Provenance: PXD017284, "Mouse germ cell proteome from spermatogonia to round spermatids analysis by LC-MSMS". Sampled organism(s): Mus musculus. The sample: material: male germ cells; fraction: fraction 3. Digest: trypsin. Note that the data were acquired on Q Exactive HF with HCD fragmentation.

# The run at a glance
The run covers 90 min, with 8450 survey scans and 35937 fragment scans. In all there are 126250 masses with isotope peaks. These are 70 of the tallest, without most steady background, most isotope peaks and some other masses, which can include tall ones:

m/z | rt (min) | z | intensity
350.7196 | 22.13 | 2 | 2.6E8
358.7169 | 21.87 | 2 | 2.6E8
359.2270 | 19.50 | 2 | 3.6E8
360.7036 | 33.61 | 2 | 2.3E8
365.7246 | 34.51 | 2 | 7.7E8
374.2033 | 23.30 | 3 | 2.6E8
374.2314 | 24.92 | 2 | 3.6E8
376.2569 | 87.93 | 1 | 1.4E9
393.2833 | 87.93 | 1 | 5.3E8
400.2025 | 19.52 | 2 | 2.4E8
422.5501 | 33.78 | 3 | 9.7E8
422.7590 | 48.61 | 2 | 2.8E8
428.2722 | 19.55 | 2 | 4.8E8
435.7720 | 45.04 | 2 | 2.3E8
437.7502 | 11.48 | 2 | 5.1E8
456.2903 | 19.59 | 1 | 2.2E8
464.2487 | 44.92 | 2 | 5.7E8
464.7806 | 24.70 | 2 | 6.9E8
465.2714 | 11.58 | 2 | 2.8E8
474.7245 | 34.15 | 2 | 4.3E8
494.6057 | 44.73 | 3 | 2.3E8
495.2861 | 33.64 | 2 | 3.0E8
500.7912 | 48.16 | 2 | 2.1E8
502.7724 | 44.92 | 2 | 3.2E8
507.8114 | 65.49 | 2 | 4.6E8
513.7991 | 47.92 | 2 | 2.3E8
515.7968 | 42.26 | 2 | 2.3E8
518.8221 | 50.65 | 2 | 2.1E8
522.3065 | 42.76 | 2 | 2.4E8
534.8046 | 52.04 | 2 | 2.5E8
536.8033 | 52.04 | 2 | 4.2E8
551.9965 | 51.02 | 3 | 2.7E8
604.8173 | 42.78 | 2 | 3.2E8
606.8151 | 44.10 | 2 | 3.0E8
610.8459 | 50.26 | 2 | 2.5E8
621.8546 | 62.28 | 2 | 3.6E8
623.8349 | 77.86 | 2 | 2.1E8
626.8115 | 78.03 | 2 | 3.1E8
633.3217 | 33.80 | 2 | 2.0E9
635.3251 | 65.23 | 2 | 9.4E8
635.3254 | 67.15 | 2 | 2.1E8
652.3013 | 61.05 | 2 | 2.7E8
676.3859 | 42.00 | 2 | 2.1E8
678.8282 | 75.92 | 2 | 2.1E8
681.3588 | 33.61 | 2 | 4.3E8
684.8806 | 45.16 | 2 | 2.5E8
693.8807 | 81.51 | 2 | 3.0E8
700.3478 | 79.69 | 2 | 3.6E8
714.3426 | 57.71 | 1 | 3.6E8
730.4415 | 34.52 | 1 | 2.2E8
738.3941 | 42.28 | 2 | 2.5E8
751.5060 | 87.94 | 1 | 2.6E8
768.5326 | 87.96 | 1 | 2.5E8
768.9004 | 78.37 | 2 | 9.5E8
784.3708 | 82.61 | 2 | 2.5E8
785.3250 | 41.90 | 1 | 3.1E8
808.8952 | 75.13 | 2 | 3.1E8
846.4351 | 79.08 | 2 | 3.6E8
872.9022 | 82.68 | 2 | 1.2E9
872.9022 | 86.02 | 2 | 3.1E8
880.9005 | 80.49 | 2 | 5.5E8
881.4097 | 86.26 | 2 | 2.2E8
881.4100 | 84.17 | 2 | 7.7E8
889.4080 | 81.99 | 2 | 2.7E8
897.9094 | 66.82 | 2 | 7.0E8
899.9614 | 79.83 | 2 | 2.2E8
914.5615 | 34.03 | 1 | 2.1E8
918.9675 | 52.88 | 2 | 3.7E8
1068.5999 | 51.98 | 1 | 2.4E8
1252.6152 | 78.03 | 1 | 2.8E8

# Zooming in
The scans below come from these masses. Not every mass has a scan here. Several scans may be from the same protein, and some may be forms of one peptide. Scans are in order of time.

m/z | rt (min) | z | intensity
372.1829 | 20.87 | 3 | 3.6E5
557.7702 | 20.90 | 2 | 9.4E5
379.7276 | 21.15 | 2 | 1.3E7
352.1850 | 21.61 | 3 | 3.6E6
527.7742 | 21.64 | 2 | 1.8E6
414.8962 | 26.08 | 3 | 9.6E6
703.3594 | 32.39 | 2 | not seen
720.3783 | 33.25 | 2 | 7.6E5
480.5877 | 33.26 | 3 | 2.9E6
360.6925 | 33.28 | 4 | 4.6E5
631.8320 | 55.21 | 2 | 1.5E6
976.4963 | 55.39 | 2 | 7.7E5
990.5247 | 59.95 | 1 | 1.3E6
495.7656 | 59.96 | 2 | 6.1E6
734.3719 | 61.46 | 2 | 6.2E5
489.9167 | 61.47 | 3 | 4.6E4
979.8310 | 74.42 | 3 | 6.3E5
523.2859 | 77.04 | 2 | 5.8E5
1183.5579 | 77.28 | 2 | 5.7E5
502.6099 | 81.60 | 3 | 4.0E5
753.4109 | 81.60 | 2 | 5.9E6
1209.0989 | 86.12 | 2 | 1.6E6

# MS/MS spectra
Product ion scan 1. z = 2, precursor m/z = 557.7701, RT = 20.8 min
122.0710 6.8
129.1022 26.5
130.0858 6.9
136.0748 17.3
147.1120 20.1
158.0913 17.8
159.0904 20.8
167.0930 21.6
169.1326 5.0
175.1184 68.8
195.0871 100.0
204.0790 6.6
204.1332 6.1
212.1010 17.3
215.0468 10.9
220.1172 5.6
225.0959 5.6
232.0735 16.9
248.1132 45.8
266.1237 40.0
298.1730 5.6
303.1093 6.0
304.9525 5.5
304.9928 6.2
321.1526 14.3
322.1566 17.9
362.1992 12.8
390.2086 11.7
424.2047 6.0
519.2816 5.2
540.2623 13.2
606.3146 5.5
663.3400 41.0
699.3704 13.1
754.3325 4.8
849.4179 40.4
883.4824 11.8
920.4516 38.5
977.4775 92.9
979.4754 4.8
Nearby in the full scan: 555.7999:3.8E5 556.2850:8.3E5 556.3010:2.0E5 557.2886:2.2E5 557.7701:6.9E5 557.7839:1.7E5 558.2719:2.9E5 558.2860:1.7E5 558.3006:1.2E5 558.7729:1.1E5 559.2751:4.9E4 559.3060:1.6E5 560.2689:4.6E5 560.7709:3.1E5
Suggested sequence: HGAWGSSAVSR
Estimated probability: 99%
Peak labels: {"y1-NH3": 158.0913, "imm. W": 159.0904, "a2": 167.0930, "y1": 175.1184, "b2": 195.0871, "b3-H2O": 248.1132, "b3": 266.1237, "y5": 519.2816, "y6": 606.3146, "y7": 663.3400, "y8": 849.4179, "y9": 920.4516, "y10": 977.4775}

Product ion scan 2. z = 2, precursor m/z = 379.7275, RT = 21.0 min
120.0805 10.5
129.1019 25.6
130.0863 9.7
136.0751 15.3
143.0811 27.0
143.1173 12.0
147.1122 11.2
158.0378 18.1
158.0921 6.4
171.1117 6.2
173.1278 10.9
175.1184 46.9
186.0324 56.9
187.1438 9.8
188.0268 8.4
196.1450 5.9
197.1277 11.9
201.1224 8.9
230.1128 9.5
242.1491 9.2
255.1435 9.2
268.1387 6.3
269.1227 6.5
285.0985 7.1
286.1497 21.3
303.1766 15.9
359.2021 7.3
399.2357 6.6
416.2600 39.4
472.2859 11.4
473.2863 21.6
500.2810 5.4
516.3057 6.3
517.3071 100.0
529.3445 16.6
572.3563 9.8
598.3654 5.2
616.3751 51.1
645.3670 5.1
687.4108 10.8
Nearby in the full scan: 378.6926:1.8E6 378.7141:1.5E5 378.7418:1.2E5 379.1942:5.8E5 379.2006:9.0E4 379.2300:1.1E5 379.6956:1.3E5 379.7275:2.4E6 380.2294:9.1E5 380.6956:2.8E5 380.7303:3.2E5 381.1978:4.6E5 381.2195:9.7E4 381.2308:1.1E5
Suggested sequence: AAVTLQR
Estimated probability: 50%
Alternatives: AAVTIQR, probability 50%
The sequence fits with Ile and with Leu.
Peak labels for the leading candidate: {"b2": 143.0811, "internal-AV-CO": 143.1173, "y1-NH3": 158.0921, "internal-AV": 171.1117, "internal-VT-CO": 173.1278, "y1": 175.1184, "internal-VT": 201.1224, "b3": 242.1491, "y2-NH3": 286.1497, "y2": 303.1766, "y3-NH3": 399.2357, "y3": 416.2600, "y4-NH3": 500.2810, "y4": 517.3071, "y5-H2O": 598.3654, "y5": 616.3751, "y6": 687.4108}

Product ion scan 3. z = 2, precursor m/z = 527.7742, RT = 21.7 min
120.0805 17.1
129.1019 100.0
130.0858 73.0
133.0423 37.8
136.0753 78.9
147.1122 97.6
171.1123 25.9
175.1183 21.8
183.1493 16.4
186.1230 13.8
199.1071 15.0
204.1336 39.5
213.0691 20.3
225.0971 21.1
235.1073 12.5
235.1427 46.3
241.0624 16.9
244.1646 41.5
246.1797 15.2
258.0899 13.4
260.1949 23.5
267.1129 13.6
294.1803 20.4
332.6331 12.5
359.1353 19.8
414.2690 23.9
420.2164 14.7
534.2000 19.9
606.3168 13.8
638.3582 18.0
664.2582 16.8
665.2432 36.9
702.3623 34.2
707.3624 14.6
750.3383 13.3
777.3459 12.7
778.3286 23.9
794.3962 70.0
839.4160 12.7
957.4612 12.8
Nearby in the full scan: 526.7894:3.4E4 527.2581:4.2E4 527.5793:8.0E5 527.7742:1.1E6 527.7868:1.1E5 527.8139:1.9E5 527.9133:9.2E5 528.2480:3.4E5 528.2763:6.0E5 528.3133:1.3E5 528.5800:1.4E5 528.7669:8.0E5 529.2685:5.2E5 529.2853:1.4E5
Suggested sequence: QNNHGMLLK
Estimated probability: 90%
Peak labels: {"y1-H2O": 129.1019, "y1-NH3": 130.0858, "y1": 147.1122, "b2-H2O": 225.0971, "y2": 260.1949, "b5-H2O(2+)": 267.1129, "b6-H2O(2+)": 332.6331, "b5-NH3": 534.2000, "b6-H2O": 664.2582, "b6-NH3": 665.2432, "b7-H2O": 777.3459, "b7-NH3": 778.3286}
Looks chimeric with: C(+57.02)PTPSAQHGAC(+57.02)PLGK (3+, m/z 527.58): y2 204.1336, b2 258.0899, b3 359.1353, y4 414.2690, y7 702.3623, y8 839.4160

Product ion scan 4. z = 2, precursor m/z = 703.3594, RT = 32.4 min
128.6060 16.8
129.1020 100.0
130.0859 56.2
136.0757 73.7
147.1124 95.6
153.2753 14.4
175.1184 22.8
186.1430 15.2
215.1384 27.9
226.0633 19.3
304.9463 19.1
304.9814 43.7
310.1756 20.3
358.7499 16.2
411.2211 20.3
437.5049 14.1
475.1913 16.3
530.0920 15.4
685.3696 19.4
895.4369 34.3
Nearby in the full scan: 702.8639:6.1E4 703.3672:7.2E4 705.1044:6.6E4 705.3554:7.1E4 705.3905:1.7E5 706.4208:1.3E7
Suggested sequence: no confident match

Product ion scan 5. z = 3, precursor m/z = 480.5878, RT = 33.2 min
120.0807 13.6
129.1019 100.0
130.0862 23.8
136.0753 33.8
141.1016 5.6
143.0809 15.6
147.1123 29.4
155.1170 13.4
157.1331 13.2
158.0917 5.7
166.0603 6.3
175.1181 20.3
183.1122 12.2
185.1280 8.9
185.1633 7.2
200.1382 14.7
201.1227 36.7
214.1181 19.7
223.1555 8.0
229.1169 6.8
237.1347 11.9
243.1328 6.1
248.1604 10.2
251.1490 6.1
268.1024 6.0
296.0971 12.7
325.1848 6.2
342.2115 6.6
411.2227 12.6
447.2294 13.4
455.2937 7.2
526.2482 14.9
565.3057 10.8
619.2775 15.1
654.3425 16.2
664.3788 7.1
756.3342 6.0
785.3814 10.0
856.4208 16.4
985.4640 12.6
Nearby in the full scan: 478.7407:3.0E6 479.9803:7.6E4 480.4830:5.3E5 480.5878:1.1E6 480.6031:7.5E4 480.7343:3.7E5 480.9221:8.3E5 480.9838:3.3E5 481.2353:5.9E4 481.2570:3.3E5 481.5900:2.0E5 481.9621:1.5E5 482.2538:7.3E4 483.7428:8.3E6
Suggested sequence: KAAALEAMKDYTK
Estimated probability: 99%
Peak labels: {"y1-H2O": 129.1019, "y1-NH3": 130.0862, "imm. Y": 136.0753, "y1": 147.1123, "b2-NH3": 183.1122, "b2": 200.1382, "internal-AAA": 214.1181, "y2": 248.1604, "b4-NH3": 325.1848, "b4": 342.2115, "y3": 411.2227, "b5": 455.2937, "y4": 526.2482, "y5": 654.3425, "y6": 785.3814, "y7": 856.4208, "y8": 985.4640}

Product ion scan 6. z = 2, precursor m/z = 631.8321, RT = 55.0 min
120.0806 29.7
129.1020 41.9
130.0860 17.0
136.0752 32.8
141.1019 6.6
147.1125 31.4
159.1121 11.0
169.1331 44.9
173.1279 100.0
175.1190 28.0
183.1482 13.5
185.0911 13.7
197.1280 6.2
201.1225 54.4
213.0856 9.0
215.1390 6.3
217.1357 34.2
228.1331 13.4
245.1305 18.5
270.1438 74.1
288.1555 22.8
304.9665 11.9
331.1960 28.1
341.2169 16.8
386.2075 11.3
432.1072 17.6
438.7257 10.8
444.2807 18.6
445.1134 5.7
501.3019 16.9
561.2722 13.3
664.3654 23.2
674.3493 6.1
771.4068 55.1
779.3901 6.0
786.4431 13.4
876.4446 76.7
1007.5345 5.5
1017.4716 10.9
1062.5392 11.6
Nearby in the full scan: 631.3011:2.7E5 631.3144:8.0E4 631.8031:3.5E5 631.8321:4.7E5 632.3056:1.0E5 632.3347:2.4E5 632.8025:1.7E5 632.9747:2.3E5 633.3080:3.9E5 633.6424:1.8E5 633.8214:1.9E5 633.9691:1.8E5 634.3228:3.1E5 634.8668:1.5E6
Suggested sequence: SLSVPDYGPSLK
Estimated probability: 99%
Peak labels: {"y1-H2O": 129.1020, "y1-NH3": 130.0860, "imm. Y": 136.0752, "y1": 147.1125, "internal-VP-CO": 169.1331, "a2": 173.1279, "internal-PS": 185.0911, "internal-VP": 197.1280, "b2": 201.1225, "internal-PD": 213.0856, "b3-H2O": 270.1438, "b3": 288.1555, "y8(2+)": 438.7257, "y4": 444.2807, "y5": 501.3019, "y6": 664.3654, "y7": 779.3901, "y8": 876.4446, "y10": 1062.5392}

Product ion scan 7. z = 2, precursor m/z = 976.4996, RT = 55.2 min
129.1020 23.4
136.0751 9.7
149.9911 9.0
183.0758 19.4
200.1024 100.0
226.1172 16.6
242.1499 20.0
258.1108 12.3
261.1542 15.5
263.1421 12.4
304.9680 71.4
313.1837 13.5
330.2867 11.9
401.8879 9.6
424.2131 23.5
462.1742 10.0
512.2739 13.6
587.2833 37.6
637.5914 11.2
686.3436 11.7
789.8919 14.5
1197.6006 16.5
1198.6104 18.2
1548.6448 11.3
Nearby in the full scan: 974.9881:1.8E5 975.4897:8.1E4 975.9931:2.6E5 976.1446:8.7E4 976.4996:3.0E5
Suggested sequence: no confident match

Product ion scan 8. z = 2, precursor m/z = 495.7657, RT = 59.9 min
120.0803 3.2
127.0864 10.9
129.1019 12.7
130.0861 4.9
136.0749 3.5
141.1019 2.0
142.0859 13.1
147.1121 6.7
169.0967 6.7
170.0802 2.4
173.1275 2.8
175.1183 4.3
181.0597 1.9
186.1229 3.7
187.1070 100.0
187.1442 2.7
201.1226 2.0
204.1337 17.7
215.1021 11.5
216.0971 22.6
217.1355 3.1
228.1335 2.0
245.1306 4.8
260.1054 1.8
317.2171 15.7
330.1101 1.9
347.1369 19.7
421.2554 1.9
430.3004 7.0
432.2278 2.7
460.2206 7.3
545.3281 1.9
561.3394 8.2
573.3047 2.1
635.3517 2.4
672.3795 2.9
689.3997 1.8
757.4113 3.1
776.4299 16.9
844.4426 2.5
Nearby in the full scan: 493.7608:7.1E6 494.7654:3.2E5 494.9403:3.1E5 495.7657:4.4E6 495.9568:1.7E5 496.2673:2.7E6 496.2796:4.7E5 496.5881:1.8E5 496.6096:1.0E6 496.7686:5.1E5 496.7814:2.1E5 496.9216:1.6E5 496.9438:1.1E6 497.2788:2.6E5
Suggested sequence: DVSQMLLGK
Estimated probability: 99%
Peak labels: {"y1-H2O": 129.1019, "y1-NH3": 130.0861, "y1": 147.1121, "y2-H2O": 186.1229, "a2": 187.1070, "y2": 204.1337, "b2": 215.1021, "internal-SQ": 216.0971, "internal-ML-CO": 217.1355, "internal-ML": 245.1306, "internal-QM": 260.1054, "y3": 317.2171, "internal-SQM": 347.1369, "y4": 430.3004, "internal-SQML": 460.2206, "y5": 561.3394, "y6": 689.3997, "y7": 776.4299}

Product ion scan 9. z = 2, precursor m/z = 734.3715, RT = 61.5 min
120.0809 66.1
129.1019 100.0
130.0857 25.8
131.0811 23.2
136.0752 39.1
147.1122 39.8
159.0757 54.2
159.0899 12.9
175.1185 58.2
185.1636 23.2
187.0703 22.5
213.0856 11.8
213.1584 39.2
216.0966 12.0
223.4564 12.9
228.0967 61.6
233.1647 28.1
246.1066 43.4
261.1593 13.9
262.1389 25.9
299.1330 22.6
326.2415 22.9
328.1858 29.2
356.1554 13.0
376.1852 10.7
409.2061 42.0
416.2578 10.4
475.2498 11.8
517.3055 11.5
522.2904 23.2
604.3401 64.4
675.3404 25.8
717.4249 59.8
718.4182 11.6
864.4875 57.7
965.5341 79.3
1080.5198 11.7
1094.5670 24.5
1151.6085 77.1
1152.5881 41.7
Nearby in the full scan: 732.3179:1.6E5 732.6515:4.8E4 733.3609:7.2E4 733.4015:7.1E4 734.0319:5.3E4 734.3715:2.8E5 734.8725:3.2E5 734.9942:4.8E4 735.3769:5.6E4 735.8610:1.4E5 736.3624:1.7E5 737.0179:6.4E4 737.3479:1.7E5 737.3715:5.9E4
Suggested sequence: TGSAGETFLSTIQR
Estimated probability: 99%
Peak labels: {"imm. F": 120.0809, "a2": 131.0811, "b2": 159.0757, "y1": 175.1185, "internal-GE": 187.0703, "internal-GSA": 216.0966, "b3-H2O": 228.0967, "internal-FL-CO": 233.1647, "b3": 246.1066, "internal-FL": 261.1593, "b4-H2O": 299.1330, "b5-H2O": 356.1554, "y3": 416.2578, "y4": 517.3055, "y5": 604.3401, "y13-NH3(2+)": 675.3404, "y6": 717.4249, "y7": 864.4875, "y8": 965.5341, "y9": 1094.5670, "y10": 1151.6085}

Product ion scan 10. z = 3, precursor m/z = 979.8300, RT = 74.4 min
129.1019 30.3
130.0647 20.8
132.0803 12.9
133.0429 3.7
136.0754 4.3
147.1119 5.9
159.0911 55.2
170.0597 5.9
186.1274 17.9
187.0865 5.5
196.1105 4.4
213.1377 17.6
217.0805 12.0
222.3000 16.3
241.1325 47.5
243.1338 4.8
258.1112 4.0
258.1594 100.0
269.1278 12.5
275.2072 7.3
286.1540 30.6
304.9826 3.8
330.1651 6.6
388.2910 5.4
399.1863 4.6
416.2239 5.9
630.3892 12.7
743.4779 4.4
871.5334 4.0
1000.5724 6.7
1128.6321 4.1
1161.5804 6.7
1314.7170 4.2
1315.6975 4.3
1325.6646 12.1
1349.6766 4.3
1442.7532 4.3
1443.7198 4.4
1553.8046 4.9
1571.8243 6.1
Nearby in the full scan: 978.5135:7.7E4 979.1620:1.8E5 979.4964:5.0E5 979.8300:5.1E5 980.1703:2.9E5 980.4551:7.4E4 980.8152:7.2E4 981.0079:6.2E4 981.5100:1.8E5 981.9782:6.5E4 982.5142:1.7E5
Suggested sequence: unassigned

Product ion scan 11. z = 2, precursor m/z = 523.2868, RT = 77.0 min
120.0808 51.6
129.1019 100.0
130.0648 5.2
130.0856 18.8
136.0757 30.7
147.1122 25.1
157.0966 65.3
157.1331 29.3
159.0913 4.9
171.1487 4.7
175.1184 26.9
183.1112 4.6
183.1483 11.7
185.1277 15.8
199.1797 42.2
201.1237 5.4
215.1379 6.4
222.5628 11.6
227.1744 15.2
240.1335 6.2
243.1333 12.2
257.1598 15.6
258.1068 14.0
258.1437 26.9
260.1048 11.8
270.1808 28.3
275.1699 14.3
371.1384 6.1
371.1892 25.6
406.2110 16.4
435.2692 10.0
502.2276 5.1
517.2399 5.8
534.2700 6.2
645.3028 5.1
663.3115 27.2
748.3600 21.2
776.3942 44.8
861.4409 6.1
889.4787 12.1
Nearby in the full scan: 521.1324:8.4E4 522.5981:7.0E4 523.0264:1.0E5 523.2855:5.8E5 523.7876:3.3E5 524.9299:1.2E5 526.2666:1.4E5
Suggested sequence: (+43.01)-LILEQMQK
Estimated probability: 90%
Peak labels: {"a1": 129.1019, "y1-NH3": 130.0856, "y1": 147.1122, "b1": 157.0966, "internal-IL-CO": 199.1797, "internal-LE-CO": 215.1379, "internal-IL": 227.1744, "internal-LE": 243.1333, "y2-H2O": 257.1598, "internal-EQ": 258.1068, "y2-NH3": 258.1437, "internal-QM": 260.1048, "b2": 270.1808, "y2": 275.1699, "internal-LEQ": 371.1892, "y3": 406.2110, "internal-LEQM": 502.2276, "y4-NH3": 517.2399, "y4": 534.2700, "y5-H2O": 645.3028, "y5": 663.3115, "y6": 776.3942, "y7": 889.4787}

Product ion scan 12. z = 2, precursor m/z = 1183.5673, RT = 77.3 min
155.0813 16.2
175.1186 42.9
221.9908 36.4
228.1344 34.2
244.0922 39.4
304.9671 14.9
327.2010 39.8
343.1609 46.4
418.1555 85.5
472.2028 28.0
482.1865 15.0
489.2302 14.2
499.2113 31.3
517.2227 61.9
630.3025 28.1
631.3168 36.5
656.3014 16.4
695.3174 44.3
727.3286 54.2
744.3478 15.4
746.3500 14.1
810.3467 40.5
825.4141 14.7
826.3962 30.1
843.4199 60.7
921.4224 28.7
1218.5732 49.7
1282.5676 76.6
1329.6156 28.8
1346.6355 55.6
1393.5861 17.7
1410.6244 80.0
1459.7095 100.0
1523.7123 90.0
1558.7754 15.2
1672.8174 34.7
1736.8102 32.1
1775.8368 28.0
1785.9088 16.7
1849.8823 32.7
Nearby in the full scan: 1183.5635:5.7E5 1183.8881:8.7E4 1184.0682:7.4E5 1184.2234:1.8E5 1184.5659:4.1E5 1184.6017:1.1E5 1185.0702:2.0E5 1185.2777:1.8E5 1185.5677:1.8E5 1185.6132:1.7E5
Suggested sequence: SSNEVLNVIQGNTTVDELM(+15.99)MR
Estimated probability: 55%
Alternatives: SSNEVLNVIQGNTTVDELMM(+15.99)R, probability 45%
The doubt is over which residue is modified.
Peak labels for the leading candidate: {"y1": 175.1186, "internal-LN": 228.1344, "internal-NE": 244.0922, "internal-VLN": 327.2010, "internal-NEV": 343.1609, "b4": 418.1555, "a5": 489.2302, "b5-H2O": 499.2113, "b5": 517.2227, "b6": 630.3025, "y5-CH4SO": 631.3168, "y5": 695.3174, "b7-NH3": 727.3286, "b7": 744.3478, "y6-CH4SO": 746.3500, "y6": 810.3467, "b8-H2O": 825.4141, "b8-NH3": 826.3962, "b8": 843.4199, "y11-CH4SO": 1218.5732, "y11": 1282.5676, "y12-CH4SO": 1346.6355, "y12-NH3": 1393.5861, "y12": 1410.6244, "y13-CH4SO": 1459.7095, "y13": 1523.7123, "y14-CH4SO": 1558.7754, "y15-CH4SO": 1672.8174, "y15": 1736.8102, "y16-CH4SO": 1785.9088, "y16": 1849.8823}

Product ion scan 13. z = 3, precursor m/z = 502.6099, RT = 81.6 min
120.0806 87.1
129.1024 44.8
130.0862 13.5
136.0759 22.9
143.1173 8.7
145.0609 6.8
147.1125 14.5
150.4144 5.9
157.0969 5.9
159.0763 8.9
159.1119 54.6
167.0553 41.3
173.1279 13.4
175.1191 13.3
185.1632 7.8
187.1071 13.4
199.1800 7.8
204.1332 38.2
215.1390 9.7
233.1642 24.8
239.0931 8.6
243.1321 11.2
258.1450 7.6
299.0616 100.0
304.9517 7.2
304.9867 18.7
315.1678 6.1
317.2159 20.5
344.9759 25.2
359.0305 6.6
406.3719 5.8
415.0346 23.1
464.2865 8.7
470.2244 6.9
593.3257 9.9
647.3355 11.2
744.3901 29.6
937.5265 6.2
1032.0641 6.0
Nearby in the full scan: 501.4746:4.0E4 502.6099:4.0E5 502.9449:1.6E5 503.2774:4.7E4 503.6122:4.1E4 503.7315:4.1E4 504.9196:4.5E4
Suggested sequence: SVISGGLDALEFIGK
Estimated probability: 90%
Peak labels: {"imm. F": 120.0806, "y1-H2O": 129.1024, "y1-NH3": 130.0862, "y1": 147.1125, "y3(2+)": 159.1119, "b2": 187.1071, "y2": 204.1332, "internal-ISG": 258.1450, "y3": 317.2159, "y4": 464.2865, "y5": 593.3257}

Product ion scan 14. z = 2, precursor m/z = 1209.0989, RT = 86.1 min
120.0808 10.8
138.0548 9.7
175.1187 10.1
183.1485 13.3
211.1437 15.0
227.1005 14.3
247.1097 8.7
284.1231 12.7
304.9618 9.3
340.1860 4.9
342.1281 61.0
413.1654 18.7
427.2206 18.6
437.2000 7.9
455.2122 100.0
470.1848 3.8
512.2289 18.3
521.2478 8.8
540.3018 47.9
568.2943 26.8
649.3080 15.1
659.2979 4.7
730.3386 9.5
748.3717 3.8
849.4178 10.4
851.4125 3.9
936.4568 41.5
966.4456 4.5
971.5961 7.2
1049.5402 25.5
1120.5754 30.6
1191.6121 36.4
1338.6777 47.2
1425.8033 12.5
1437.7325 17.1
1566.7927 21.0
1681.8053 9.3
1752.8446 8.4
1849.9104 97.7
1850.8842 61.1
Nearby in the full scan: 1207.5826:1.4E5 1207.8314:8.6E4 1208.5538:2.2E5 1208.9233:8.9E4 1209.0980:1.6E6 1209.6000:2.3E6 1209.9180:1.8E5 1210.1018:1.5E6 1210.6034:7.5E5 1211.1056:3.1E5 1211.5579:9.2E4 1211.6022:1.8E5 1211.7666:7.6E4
Suggested sequence: LPEDLPADEVFAAISTVQMQSR
Estimated probability: 99%
Peak labels: {"imm. F": 120.0808, "y1": 175.1187, "a2": 183.1485, "b2": 211.1437, "internal-PE": 227.1005, "internal-PAD": 284.1231, "b3": 340.1860, "internal-PED": 342.1281, "internal-PADE": 413.1654, "a4": 427.2206, "b4-H2O": 437.2000, "b4": 455.2122, "y4": 521.2478, "a5": 540.3018, "b5": 568.2943, "y5": 649.3080, "internal-PADEVF": 659.2979, "y6": 748.3717, "y7": 849.4178, "b8": 851.4125, "y8": 936.4568, "y9": 1049.5402, "y10": 1120.5754, "y11": 1191.6121, "y12": 1338.6777, "y13": 1437.7325, "y14": 1566.7927, "y15": 1681.8053, "y16": 1752.8446, "y17": 1849.9104}

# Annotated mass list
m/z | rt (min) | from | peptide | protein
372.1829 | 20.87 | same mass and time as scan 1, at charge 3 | HGAWGSSAVSR | Lrba
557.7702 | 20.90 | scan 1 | HGAWGSSAVSR | Lrba
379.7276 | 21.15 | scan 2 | AAVTLQR (I or L uncertain) | Cep131 (or a close relative)
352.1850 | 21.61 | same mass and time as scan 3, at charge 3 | QNNHGMLLK | Piwil2
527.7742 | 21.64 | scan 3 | QNNHGMLLK | Piwil2
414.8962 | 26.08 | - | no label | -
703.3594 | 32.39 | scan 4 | no label | -
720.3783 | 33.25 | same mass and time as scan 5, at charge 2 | KAAALEAMKDYTK | Stip1
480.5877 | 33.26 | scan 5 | KAAALEAMKDYTK | Stip1
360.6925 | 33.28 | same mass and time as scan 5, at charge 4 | KAAALEAMKDYTK | Stip1
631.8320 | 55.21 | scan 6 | SLSVPDYGPSLK | Tbc1d14
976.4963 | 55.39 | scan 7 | no label | -
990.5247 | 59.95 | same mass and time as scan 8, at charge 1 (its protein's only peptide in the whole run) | DVSQMLLGK | Swi5 (or a close relative) (rests on one peptide)
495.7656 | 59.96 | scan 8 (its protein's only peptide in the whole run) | DVSQMLLGK | Swi5 (or a close relative) (rests on one peptide)
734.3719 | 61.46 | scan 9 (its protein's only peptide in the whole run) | TGSAGETFLSTIQR | Tepsin (rests on one peptide)
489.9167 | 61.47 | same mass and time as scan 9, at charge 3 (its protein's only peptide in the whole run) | TGSAGETFLSTIQR | Tepsin (rests on one peptide)
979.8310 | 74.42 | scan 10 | no label | -
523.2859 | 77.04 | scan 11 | (+43.01)-LILEQMQK | Stip1
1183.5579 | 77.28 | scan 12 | SSNEVLNVIQGNTTVDELM(+15.99)MR (site uncertain) | Faf1
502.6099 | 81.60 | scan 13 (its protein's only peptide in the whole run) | SVISGGLDALEFIGK | Fam114a2 (rests on one peptide)
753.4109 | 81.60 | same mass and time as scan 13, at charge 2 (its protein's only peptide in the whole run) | SVISGGLDALEFIGK | Fam114a2 (rests on one peptide)
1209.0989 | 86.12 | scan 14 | LPEDLPADEVFAAISTVQMQSR | Tbc1d14

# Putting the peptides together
- Scans 5 and 11: 2 peptides of Stress-induced-phosphoprotein 1 (Stip1, Q60864). These scans cover residues 434-446 and 506-513 of its 543 residues.
- Scans 6 and 14: 2 peptides of TBC1 domain family, member 14 (Tbc1d14, G3UVU5). These scans cover residues 61-72 and 666-687 of its 714 residues.